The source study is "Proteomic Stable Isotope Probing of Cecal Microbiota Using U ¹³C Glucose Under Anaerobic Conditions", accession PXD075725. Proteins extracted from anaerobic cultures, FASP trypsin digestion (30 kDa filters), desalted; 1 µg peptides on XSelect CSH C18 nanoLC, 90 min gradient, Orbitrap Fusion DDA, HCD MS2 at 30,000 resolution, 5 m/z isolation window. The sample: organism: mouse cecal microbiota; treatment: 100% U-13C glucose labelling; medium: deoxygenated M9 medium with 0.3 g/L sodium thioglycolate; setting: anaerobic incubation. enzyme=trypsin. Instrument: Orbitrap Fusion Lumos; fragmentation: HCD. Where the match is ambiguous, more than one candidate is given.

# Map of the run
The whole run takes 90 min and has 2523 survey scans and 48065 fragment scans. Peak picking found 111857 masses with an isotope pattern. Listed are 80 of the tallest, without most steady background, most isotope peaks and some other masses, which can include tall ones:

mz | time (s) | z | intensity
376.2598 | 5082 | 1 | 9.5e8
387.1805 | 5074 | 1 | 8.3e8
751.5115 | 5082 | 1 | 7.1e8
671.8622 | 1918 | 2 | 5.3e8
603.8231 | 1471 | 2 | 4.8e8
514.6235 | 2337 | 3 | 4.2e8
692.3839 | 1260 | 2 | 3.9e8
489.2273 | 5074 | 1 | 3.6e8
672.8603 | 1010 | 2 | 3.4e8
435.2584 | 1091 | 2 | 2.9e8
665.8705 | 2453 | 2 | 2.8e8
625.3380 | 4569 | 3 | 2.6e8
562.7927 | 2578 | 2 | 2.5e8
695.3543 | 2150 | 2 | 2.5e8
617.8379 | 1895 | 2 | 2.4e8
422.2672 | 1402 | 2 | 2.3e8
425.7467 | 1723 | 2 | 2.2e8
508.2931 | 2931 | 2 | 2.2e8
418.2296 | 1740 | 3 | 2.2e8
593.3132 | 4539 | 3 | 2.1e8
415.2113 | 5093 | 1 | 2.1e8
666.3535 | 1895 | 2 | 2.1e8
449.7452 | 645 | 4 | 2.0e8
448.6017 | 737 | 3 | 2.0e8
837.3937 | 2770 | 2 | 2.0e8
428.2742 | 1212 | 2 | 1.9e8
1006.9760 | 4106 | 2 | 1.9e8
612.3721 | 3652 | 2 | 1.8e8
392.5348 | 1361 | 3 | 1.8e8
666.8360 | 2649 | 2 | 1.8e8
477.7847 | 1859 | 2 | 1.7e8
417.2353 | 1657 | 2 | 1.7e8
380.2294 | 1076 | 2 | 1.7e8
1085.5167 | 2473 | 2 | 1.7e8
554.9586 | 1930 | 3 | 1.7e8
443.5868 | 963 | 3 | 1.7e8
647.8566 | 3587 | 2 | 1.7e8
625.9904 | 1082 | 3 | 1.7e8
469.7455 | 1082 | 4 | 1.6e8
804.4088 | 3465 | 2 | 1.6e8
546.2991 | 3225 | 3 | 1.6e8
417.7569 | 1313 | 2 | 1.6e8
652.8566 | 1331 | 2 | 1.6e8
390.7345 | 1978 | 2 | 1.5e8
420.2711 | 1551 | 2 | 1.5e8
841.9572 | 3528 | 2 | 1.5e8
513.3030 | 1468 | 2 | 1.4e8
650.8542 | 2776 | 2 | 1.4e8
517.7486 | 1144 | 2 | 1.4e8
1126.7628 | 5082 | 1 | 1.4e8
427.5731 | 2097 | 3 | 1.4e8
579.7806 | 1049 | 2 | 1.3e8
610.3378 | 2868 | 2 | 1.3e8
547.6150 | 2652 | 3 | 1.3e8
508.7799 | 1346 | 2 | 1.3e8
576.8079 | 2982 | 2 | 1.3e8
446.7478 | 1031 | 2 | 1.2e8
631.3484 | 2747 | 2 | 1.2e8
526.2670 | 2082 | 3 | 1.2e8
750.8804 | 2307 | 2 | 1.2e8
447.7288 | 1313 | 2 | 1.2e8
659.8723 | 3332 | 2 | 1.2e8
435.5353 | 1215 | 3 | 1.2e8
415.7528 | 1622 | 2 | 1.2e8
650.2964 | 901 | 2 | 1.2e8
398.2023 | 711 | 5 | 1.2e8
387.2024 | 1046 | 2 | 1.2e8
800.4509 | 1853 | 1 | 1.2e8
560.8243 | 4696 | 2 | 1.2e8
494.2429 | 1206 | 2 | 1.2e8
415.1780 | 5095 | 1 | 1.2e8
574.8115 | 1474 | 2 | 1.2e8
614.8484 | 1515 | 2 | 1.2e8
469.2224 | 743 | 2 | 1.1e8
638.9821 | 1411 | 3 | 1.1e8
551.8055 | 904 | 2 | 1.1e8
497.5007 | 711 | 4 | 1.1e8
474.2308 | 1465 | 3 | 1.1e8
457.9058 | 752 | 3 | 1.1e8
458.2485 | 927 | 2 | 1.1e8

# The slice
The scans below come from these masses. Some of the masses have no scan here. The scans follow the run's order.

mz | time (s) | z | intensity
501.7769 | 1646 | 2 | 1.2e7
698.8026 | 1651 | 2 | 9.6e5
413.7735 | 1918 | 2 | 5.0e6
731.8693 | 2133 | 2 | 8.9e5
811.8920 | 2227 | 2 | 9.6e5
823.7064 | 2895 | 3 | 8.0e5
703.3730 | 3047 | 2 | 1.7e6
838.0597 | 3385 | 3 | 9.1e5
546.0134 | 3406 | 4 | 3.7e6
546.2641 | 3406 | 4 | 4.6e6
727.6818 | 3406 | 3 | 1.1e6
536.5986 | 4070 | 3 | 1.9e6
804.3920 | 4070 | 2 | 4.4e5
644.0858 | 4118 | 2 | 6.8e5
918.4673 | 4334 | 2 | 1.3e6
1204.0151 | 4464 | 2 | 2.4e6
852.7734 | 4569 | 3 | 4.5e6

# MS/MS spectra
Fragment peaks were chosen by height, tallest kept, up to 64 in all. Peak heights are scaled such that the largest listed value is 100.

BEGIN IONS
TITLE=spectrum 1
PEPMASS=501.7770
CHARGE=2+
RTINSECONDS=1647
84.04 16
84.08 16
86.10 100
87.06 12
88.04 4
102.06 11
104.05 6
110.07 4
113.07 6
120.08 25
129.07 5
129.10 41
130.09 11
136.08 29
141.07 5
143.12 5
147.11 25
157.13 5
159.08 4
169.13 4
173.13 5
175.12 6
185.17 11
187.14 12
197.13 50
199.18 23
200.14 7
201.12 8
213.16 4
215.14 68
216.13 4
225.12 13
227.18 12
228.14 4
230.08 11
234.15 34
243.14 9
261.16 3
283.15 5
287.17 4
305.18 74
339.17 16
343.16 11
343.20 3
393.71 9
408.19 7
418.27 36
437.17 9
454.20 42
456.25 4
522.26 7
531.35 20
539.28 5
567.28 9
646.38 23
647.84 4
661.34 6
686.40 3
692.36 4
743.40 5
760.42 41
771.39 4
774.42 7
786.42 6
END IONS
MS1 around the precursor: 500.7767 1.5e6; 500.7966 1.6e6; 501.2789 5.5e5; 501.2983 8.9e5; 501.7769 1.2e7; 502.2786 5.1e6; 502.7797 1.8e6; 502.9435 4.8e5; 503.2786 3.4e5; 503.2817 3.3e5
Candidates, best first:
1. ELNDLIASK | 99%
Annotated peaks:
  147.11 y_1
  234.15 y_2
  305.18 y_3
  418.27 y_4
  531.35 y_5
  646.38 y_6
  760.42 y_7
  243.14 b_2
  129.10 y_1-H2O
  130.09 y_1-NH3
  216.13 y_2-H2O
  287.17 y_3-H2O
  201.12 y_4-NH3(2+)
  743.40 y_7-NH3
  225.12 b_2-H2O
  339.17 b_3-H2O
  454.20 b_4-H2O
  567.28 b_5-H2O
  102.06 a_1
  215.14 a_2
  141.07 internal-AS-H2O
  159.08 internal-AS
  199.18 internal-LI-CO
  200.14 internal-LN-CO
  227.18 internal-LI
  228.14 internal-LN
  230.08 internal-ND
  343.16 internal-LND
  456.25 internal-LNDL
  84.04 imm E-H2O
  84.08 imm K-NH3
  86.10 imm L/I
  87.06 imm N
  88.04 imm D

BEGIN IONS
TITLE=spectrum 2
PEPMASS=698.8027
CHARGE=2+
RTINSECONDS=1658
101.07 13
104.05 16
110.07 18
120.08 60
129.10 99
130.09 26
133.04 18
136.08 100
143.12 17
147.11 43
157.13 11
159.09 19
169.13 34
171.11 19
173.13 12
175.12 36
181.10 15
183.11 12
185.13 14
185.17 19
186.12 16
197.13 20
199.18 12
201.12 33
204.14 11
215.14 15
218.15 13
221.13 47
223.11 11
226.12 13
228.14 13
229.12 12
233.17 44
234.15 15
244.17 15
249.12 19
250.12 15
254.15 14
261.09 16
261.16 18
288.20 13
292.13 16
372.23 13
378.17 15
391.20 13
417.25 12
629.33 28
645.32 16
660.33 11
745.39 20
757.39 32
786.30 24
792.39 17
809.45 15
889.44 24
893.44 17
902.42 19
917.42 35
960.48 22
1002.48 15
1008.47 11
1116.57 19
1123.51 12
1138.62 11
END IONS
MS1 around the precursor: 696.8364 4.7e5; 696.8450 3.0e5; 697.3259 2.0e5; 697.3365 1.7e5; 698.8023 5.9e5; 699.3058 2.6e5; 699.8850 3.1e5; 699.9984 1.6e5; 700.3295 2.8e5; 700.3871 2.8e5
Candidates, best first:
1. AGMGYC[Carbamidomethyl]GAPDIER | 90%
Annotated peaks:
  175.12 y_1
  417.25 y_3
  629.33 y_5
  757.39 y_7
  917.42 y_8
  101.07 a_2
  104.05 imm M
  133.04 imm C(cam)
  136.08 imm Y

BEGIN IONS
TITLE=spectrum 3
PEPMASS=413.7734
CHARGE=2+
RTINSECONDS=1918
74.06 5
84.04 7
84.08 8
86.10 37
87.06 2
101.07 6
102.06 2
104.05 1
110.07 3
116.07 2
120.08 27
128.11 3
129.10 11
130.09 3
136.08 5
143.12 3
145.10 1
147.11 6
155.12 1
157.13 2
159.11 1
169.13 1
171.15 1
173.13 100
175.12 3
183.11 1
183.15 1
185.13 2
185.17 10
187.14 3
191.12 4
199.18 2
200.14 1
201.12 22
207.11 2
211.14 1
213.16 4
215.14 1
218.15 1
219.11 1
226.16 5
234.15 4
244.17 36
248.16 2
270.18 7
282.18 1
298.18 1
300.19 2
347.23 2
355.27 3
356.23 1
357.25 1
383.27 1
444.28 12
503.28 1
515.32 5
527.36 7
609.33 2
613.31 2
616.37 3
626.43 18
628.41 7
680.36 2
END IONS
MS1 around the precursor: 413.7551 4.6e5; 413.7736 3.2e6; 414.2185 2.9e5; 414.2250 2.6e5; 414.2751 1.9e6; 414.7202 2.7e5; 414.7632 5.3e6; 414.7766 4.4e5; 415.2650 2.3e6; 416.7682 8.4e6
Candidates, best first:
1. TVVLGLPK | 45%
2. LSVAVIPK | 15%
Annotated peaks for the first candidate:
  147.11 y_1
  244.17 y_2
  357.25 y_3
  527.36 y_5
  626.43 y_6
  201.12 b_2
  300.19 b_3
  129.10 y_1-H2O
  130.09 y_1-NH3
  226.16 y_2-H2O
  183.11 b_2-H2O
  282.18 b_3-H2O
  74.06 a_1
  173.13 a_2
  183.15 internal-LP-CO
  185.17 internal-VL-CO
  211.14 internal-LP
  213.16 internal-VL
  270.18 internal-VLG
  383.27 internal-VLGL
  84.08 imm K-NH3
  86.10 imm L/I

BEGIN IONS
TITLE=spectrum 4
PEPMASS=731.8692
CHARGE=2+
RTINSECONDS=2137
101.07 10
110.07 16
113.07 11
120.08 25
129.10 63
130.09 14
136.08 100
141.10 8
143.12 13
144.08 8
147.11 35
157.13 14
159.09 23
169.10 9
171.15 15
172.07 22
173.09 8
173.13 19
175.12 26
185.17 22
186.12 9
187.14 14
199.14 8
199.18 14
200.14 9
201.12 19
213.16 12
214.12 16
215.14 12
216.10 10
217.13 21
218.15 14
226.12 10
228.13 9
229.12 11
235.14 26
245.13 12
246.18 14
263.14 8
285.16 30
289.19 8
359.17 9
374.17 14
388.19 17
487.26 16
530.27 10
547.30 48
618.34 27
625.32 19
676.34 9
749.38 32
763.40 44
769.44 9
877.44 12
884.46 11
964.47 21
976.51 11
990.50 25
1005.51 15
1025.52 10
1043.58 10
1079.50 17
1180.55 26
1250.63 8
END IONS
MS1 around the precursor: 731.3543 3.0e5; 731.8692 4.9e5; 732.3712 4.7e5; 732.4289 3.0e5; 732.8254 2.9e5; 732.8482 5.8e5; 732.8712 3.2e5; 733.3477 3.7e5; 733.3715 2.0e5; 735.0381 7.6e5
Candidates, best first:
1. VNPFNQPGVEAYK | 65%
Annotated peaks:
  147.11 y_1
  763.40 y_7
  1005.51 y_9
  625.32 y_11(2+)
  214.12 b_2
  129.10 y_1-H2O
  130.09 y_1-NH3
  186.12 a_2
  359.17 internal-NPF
  101.07 imm Q
  120.08 imm F
  136.08 imm Y

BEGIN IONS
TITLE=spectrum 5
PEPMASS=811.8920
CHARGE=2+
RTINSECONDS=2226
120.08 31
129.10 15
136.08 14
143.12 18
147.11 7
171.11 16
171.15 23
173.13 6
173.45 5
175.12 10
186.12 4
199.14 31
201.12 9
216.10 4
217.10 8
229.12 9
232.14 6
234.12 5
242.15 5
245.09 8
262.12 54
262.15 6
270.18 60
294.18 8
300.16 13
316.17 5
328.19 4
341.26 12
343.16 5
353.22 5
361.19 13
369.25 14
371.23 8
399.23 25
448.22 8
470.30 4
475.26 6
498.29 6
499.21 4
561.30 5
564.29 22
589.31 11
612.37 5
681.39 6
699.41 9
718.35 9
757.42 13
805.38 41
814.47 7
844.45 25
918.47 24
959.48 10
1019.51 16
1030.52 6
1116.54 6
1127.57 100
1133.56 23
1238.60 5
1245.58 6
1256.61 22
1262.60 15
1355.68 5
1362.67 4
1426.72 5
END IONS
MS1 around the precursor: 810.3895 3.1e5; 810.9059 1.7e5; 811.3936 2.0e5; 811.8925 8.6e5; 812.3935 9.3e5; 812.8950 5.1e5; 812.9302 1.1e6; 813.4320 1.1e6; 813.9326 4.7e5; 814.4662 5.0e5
Candidates, best first:
1. FNVENTLSENGGVSR | 99%
Annotated peaks:
  175.12 y_1
  262.15 y_2
  475.26 y_5
  589.31 y_6
  718.35 y_7
  805.38 y_8
  918.47 y_9
  1019.51 y_10
  1133.56 y_11
  1262.60 y_12
  262.12 b_2
  361.19 b_3
  1116.54 y_11-NH3
  1245.58 y_12-NH3
  245.09 b_2-NH3
  234.12 a_2
  343.16 internal-NVE
  120.08 imm F

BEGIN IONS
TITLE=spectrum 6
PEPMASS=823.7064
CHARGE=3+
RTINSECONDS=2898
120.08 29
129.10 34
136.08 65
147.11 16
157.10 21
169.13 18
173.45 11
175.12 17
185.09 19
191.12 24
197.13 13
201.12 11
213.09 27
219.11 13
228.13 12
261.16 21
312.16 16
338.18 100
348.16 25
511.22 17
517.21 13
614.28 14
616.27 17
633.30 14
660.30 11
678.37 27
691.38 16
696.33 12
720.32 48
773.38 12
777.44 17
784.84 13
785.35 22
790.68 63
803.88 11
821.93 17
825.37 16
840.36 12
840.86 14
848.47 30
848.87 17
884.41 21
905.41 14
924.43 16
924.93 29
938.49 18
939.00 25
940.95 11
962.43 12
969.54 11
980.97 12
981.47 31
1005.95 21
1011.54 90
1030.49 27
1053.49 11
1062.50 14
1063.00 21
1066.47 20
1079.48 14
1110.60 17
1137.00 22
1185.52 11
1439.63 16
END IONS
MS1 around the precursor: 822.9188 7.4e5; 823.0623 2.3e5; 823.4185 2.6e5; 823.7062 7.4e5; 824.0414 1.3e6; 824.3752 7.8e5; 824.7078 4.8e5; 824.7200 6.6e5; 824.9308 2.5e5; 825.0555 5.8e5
Candidates, best first:
1. VPDFSNLQEPDSSDIEKDDYR | 99%
Annotated peaks:
  175.12 y_1
  338.18 y_2
  696.33 y_5
  825.37 y_6
  1053.49 y_8
  614.28 y_10(2+)
  1439.63 y_12
  720.32 y_12(2+)
  784.84 y_13(2+)
  848.87 y_14(2+)
  905.41 y_15(2+)
  962.43 y_16(2+)
  1005.95 y_17(2+)
  1079.48 y_18(2+)
  1137.00 y_19(2+)
  1185.52 y_20(2+)
  790.68 y_20(3+)
  197.13 b_2
  312.16 b_3
  660.30 b_6
  773.38 b_7
  1030.49 b_9
  1066.47 b_19(2+)
  840.36 y_14-NH3(2+)
  884.41 b_8-NH3
  169.13 a_2
  185.09 internal-PD-CO
  213.09 internal-PD
  228.13 internal-NL
  120.08 imm F
  136.08 imm Y
  785.35 y_13(2+) isotope
  840.86 y_14-NH3(2+) isotope
Looks chimeric with: AFSNNVYAVSELTTK, 2+, precursor 822.42. Ions: y_1 147.11, b_2 219.11, b_6 633.30, y_6 678.37, y_7 777.44, y_8 848.47, y_9 1011.54, y_10 1110.60

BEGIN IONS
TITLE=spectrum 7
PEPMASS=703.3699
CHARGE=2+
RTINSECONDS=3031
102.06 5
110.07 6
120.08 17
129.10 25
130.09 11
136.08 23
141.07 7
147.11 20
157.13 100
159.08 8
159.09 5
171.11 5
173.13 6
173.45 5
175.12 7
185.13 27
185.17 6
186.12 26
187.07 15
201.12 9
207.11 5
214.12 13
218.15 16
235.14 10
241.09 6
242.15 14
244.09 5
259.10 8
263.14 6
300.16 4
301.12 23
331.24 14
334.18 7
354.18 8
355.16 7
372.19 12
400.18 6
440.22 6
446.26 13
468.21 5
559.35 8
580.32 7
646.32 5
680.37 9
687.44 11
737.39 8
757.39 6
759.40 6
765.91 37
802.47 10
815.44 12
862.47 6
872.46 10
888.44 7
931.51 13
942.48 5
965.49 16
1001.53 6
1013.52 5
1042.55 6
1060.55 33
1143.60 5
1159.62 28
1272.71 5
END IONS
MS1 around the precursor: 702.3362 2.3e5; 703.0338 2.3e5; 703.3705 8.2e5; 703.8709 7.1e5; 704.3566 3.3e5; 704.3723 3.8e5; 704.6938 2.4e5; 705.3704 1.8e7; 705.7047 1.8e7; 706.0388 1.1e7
Candidates, best first:
1. VYAALELADGEVR | 90%
Annotated peaks:
  175.12 y_1
  646.32 y_6
  759.40 y_7
  888.44 y_8
  1001.53 y_9
  1143.60 y_11
  263.14 b_2
  334.18 b_3
  235.14 a_2
  102.06 imm E
  136.08 imm Y

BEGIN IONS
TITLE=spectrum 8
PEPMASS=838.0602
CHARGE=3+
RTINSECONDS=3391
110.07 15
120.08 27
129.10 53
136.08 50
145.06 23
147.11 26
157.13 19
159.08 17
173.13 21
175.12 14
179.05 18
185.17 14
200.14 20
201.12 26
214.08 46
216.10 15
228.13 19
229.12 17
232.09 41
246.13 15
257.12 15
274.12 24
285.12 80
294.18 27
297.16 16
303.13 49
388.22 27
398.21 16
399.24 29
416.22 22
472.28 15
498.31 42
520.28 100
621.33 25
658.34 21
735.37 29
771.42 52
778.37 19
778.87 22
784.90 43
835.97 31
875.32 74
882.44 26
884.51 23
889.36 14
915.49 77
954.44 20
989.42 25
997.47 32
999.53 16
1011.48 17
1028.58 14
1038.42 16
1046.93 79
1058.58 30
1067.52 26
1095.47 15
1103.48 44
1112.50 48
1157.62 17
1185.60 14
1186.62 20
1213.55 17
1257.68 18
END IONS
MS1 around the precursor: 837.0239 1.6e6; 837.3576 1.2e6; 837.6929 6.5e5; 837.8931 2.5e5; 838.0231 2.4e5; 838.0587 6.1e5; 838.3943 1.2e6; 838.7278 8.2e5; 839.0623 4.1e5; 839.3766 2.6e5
Candidates, best first:
1. GNKVVC[Carbamidomethyl]IIDADNTDDFNTPEFK | 99%
Annotated peaks:
  147.11 y_1
  294.18 y_2
  520.28 y_4
  621.33 y_5
  735.37 y_6
  882.44 y_7
  997.47 y_8
  1112.50 y_9
  1213.55 y_10
  399.24 b_4
  498.31 b_5
  658.34 b_6
  771.42 b_7
  884.51 b_8
  999.53 b_9
  1185.60 b_11
  129.10 y_1-H2O
  1095.47 y_9-NH3
  120.08 imm F
Looks chimeric with: SGSAIDSISLHWDTYPSHC[Carbamidomethyl]NTC[Carbamidomethyl], 3+, precursor 836.69. Ions: b_2 145.06, y_1 179.05, b_3 232.09, b_4 303.13, b_5 416.22, y_7 875.32

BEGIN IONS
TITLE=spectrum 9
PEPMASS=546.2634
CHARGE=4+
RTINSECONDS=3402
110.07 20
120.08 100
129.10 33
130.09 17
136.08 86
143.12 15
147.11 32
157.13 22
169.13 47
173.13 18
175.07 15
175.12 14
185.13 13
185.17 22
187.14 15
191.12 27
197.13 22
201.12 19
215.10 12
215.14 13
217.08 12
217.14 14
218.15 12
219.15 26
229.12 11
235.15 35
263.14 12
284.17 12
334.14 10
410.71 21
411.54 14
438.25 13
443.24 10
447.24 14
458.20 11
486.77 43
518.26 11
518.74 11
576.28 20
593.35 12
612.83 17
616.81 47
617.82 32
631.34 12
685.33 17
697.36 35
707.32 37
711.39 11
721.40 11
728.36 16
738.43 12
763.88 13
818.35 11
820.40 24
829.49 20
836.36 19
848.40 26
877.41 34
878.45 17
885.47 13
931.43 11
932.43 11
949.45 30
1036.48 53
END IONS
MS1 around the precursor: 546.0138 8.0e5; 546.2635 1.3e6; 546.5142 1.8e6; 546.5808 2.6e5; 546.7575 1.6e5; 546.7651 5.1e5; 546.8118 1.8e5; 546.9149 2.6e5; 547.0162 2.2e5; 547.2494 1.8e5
Candidates, best first:
1. LGYHVDYTPVSELMEYHK as its M+1 isotope | 99%
Annotated peaks:
  147.11 y_1
  284.17 y_2
  447.24 y_3
  576.28 y_4
  707.32 y_5
  820.40 y_6
  410.71 y_6(2+)
  1036.48 y_8
  518.74 y_8(2+)
  411.54 y_10(3+)
  685.33 b_6
  848.40 b_7
  949.45 b_8
  616.81 b_11(2+)
  129.10 y_1-H2O
  130.09 y_1-NH3
  931.43 b_8-H2O
  143.12 a_2
  110.07 imm H
  136.08 imm Y
  932.43 b_8-H2O isotope

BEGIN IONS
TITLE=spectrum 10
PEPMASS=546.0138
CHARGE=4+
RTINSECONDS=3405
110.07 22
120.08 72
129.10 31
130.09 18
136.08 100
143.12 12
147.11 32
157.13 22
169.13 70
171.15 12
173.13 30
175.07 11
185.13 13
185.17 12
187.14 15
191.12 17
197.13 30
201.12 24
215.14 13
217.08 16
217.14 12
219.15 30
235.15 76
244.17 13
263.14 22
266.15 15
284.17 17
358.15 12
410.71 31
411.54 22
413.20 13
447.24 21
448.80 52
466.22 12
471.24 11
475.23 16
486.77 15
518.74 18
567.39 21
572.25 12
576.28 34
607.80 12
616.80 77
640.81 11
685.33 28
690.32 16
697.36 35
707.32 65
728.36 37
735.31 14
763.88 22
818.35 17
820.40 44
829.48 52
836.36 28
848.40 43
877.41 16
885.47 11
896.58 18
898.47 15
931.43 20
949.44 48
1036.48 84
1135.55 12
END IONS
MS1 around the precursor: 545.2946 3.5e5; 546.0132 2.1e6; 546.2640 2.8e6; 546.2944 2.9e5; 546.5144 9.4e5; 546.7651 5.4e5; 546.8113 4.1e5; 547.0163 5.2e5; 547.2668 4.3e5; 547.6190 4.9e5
Candidates, best first:
1. LGYHVDYTPVSELMEYHK | 99%
Annotated peaks:
  147.11 y_1
  284.17 y_2
  447.24 y_3
  576.28 y_4
  707.32 y_5
  820.40 y_6
  410.71 y_6(2+)
  1036.48 y_8
  518.74 y_8(2+)
  1135.55 y_9
  411.54 y_10(3+)
  471.24 b_4
  685.33 b_6
  848.40 b_7
  949.44 b_8
  475.23 b_8(2+)
  616.80 b_11(2+)
  129.10 y_1-H2O
  130.09 y_1-NH3
  931.43 b_8-H2O
  466.22 b_8-H2O(2+)
  607.80 b_11-H2O(2+)
  143.12 a_2
  169.13 internal-PV-CO
  197.13 internal-PV
  217.08 internal-SE
  358.15 internal-GYH
  413.20 internal-PVSE
  110.07 imm H
  136.08 imm Y

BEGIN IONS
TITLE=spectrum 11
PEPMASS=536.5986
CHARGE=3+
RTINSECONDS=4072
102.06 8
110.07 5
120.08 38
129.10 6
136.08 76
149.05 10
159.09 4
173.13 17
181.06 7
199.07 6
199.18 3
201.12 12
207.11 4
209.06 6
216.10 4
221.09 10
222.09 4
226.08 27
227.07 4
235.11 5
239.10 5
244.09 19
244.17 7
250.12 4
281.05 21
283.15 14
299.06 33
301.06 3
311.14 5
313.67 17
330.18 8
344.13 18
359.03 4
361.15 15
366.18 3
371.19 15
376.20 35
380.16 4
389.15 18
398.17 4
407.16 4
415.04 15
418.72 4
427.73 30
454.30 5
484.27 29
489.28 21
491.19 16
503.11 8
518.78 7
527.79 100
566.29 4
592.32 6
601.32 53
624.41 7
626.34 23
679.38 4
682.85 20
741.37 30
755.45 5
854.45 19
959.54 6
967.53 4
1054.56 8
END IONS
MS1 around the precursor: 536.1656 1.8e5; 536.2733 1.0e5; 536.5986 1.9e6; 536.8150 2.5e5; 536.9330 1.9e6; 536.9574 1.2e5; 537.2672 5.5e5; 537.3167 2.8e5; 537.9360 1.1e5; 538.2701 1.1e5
Candidates, best first:
1. ENYFSLLDHLGSGR | 99%
Annotated peaks:
  376.20 y_4
  489.28 y_5
  626.34 y_6
  313.67 y_6(2+)
  741.37 y_7
  371.19 y_7(2+)
  854.45 y_8
  427.73 y_8(2+)
  967.53 y_9
  484.27 y_9(2+)
  1054.56 y_10
  527.79 y_10(2+)
  601.32 y_11(2+)
  682.85 y_12(2+)
  244.09 b_2
  407.16 b_3
  418.72 y_8-H2O(2+)
  518.78 y_10-H2O(2+)
  592.32 y_11-H2O(2+)
  226.08 b_2-H2O
  227.07 b_2-NH3
  389.15 b_3-H2O
  102.06 a_1
  216.10 a_2
  173.13 internal-SL-CO
  201.12 internal-SL
  207.11 internal-FS-CO
  235.11 internal-FS
  283.15 internal-YF-CO
  311.14 internal-YF
  366.18 internal-LDH
  380.16 internal-YFS-H2O
  398.17 internal-YFS
  110.07 imm H
  120.08 imm F
  136.08 imm Y

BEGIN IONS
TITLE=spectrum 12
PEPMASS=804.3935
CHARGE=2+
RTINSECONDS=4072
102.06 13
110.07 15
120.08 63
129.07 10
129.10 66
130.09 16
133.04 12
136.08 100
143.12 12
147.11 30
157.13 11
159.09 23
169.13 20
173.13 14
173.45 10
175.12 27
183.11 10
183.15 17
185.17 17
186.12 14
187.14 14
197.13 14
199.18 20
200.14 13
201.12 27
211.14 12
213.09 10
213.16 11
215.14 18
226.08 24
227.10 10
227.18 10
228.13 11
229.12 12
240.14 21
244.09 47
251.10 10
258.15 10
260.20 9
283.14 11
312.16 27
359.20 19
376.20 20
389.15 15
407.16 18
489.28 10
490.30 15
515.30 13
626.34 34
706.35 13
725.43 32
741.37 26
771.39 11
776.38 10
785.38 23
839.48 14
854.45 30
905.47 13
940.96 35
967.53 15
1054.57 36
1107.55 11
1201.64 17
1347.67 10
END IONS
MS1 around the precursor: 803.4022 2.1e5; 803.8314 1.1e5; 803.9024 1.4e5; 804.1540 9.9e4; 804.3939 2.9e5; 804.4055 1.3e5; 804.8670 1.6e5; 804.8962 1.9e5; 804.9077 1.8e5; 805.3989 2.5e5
The same neutral mass as scan 11, in a different charge state and at about the same time. Shared peaks include that scan's b_3, y_4, y_5, y_6, y_7, y_8, y_9 and y_10.
Candidates, best first:
1. ENYFSLLDHLGSGR | 99%
Annotated peaks:
  175.12 y_1
  376.20 y_4
  489.28 y_5
  626.34 y_6
  741.37 y_7
  854.45 y_8
  967.53 y_9
  1054.57 y_10
  1201.64 y_11
  244.09 b_2
  407.16 b_3
  1347.67 y_12-NH3
  226.08 b_2-H2O
  389.15 b_3-H2O
  102.06 a_1
  173.13 internal-SL-CO
  183.11 internal-SL-H2O
  199.18 internal-LL-CO
  201.12 internal-SL
  227.18 internal-LL
  229.12 internal-LD
  240.14 internal-LGS-H2O
  258.15 internal-LGS
  110.07 imm H
  120.08 imm F
  136.08 imm Y

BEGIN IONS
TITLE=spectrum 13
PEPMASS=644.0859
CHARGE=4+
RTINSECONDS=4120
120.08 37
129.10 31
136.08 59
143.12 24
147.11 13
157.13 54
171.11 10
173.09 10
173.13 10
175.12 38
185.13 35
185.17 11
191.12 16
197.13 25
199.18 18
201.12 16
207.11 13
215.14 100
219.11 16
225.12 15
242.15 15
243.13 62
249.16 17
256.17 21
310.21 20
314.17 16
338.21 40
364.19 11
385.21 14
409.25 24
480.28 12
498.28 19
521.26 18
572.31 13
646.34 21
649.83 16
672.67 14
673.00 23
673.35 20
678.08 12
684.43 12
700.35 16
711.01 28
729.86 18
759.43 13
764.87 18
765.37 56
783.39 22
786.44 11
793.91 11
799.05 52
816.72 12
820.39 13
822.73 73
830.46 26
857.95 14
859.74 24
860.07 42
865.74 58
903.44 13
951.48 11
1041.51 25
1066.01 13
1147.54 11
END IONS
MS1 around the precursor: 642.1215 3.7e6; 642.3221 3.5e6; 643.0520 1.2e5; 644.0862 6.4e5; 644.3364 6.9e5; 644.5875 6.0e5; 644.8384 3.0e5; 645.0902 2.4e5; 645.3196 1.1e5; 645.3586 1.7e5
Candidates, best first:
1. IYEALTILQETGSLPDEYRPHK | 85%
Annotated peaks:
  147.11 y_1
  191.12 y_3(2+)
  1041.51 y_8
  521.26 y_8(2+)
  649.83 y_11(2+)
  700.35 y_12(2+)
  764.87 y_13(2+)
  129.10 y_1-H2O
  820.39 y_14-NH3(2+)
  572.31 b_5-H2O
  673.35 b_6-H2O
  786.44 b_7-H2O
  249.16 a_2
  136.08 imm Y

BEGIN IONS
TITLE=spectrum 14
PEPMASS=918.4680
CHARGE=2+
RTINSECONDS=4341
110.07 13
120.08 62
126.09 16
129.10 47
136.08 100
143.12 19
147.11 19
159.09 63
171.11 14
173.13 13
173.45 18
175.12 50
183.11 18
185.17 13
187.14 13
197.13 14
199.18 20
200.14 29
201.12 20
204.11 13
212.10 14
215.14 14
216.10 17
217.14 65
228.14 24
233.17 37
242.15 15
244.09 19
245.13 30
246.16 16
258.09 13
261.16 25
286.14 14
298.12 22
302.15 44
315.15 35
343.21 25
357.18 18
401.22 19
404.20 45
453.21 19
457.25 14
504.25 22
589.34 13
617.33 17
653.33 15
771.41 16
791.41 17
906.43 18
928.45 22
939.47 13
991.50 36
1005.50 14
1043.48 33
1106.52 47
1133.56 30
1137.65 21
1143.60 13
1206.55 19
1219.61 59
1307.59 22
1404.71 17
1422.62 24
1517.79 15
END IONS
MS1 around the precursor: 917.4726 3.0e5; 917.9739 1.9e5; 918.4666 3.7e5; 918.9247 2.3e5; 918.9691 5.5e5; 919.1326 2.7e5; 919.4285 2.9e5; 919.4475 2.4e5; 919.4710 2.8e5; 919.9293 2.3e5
Candidates, best first:
1. FLENIIDGYSNLNPAR | 99%
Annotated peaks:
  175.12 y_1
  246.16 y_2
  343.21 y_3
  457.25 y_4
  771.41 y_7
  991.50 y_9
  1106.52 y_10
  1219.61 y_11
  261.16 b_2
  504.25 b_4
  617.33 b_5
  233.17 a_2
  589.34 a_5
  286.14 internal-IDG
  357.18 internal-LEN
  120.08 imm F
  136.08 imm Y

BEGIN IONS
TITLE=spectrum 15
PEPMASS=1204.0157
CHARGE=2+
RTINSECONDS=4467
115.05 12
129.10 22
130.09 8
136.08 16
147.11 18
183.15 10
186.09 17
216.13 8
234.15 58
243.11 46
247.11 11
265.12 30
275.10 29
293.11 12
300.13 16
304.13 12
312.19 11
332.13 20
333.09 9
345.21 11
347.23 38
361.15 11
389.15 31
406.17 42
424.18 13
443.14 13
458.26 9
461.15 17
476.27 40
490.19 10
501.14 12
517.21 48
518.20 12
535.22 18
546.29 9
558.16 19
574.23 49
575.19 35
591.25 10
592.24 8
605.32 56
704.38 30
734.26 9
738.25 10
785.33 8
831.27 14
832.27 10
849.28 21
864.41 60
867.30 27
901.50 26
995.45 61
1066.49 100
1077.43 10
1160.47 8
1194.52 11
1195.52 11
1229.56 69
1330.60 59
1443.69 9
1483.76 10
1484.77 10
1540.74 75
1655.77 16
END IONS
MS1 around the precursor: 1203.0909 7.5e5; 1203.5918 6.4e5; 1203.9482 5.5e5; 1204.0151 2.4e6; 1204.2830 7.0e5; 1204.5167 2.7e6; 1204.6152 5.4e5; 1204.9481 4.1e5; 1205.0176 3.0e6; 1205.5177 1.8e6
Candidates, best first:
1. EYGGQGC[Carbamidomethyl]DPLTYAMC[Carbamidomethyl]VEELSK | 99%
Annotated peaks:
  147.11 y_1
  234.15 y_2
  347.23 y_3
  476.27 y_4
  605.32 y_5
  704.38 y_6
  864.41 y_7
  995.45 y_8
  1066.49 y_9
  1229.56 y_10
  1330.60 y_11
  1443.69 y_12
  1540.74 y_13
  1655.77 y_14
  293.11 b_2
  535.22 b_5
  592.24 b_6
  867.30 b_8
  1077.43 b_10
  129.10 y_1-H2O
  130.09 y_1-NH3
  216.13 y_2-H2O
  458.26 y_4-H2O
  275.10 b_2-H2O
  332.13 b_3-H2O
  389.15 b_4-H2O
  517.21 b_5-H2O
  574.23 b_6-H2O
  734.26 b_7-H2O
  849.28 b_8-H2O
  1160.47 b_11-H2O
  265.12 a_2
  115.05 internal-GG
  186.09 internal-GQ
  243.11 internal-GGQ
  300.13 internal-GGQG
  312.19 internal-PLT
  333.09 internal-GC[Carbamidomethyl]D
  406.17 internal-YGGQ
  461.15 internal-QGC[Carbamidomethyl]D
  546.29 internal-PLTYA
  136.08 imm Y

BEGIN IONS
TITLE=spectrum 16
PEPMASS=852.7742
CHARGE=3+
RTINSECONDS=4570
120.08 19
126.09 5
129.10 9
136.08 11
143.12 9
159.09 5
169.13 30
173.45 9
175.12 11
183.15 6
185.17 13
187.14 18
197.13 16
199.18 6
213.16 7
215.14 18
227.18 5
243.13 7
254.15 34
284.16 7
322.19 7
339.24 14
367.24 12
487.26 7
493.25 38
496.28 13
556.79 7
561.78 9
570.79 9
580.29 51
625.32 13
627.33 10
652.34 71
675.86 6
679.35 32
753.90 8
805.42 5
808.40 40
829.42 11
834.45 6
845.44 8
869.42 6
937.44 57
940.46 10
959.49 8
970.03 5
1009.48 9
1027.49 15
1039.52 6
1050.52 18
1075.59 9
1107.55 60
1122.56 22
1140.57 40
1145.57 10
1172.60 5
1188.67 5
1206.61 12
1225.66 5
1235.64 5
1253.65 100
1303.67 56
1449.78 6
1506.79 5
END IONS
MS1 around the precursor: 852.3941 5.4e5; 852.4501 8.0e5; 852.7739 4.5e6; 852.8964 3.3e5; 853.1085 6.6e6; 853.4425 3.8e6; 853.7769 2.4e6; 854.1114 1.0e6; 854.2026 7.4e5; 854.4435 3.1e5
Candidates, best first:
1. TLFSPDHAASLLPVGIEEVSGNFR | 99%
Annotated peaks:
  175.12 y_1
  322.19 y_2
  493.25 y_4
  580.29 y_5
  679.35 y_6
  808.40 y_7
  937.44 y_8
  1050.52 y_9
  1107.55 y_10
  1206.61 y_11
  1303.67 y_12
  652.34 y_12(2+)
  215.14 b_2
  869.42 b_8
  940.46 b_9
  1027.49 b_10
  1140.57 b_11
  570.79 b_11(2+)
  1253.65 b_12
  627.33 b_12(2+)
  675.86 b_13(2+)
  1449.78 b_14
  1506.79 b_15
  753.90 b_15(2+)
  197.13 b_2-H2O
  1009.48 b_10-H2O
  1122.56 b_11-H2O
  561.78 b_11-H2O(2+)
  1235.64 b_12-H2O
  187.14 a_2
  1225.66 a_12
  199.18 internal-LL-CO
  227.18 internal-LL
  243.13 internal-IE
  254.15 internal-PVG
  367.24 internal-LPVG
  496.28 internal-PVGIE
  625.32 internal-PVGIEE
  120.08 imm F

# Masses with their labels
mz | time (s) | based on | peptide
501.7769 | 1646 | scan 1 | ELNDLIASK
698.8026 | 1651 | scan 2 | AGMGYC[Carbamidomethyl]GAPDIER
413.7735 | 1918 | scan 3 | TVVLGLPK (only a guess)
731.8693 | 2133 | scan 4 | VNPFNQPGVEAYK (uncertain)
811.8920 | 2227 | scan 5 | FNVENTLSENGGVSR
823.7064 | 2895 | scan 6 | VPDFSNLQEPDSSDIEKDDYR
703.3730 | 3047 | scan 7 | VYAALELADGEVR
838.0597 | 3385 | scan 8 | GNKVVC[Carbamidomethyl]IIDADNTDDFNTPEFK
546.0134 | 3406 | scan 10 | LGYHVDYTPVSELMEYHK
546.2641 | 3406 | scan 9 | LGYHVDYTPVSELMEYHK as its M+1 isotope
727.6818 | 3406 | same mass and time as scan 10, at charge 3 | LGYHVDYTPVSELMEYHK
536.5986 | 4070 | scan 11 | ENYFSLLDHLGSGR
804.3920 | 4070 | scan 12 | ENYFSLLDHLGSGR
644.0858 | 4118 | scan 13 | IYEALTILQETGSLPDEYRPHK
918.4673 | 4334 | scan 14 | FLENIIDGYSNLNPAR
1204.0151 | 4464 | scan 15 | EYGGQGC[Carbamidomethyl]DPLTYAMC[Carbamidomethyl]VEELSK
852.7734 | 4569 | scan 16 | TLFSPDHAASLLPVGIEEVSGNFR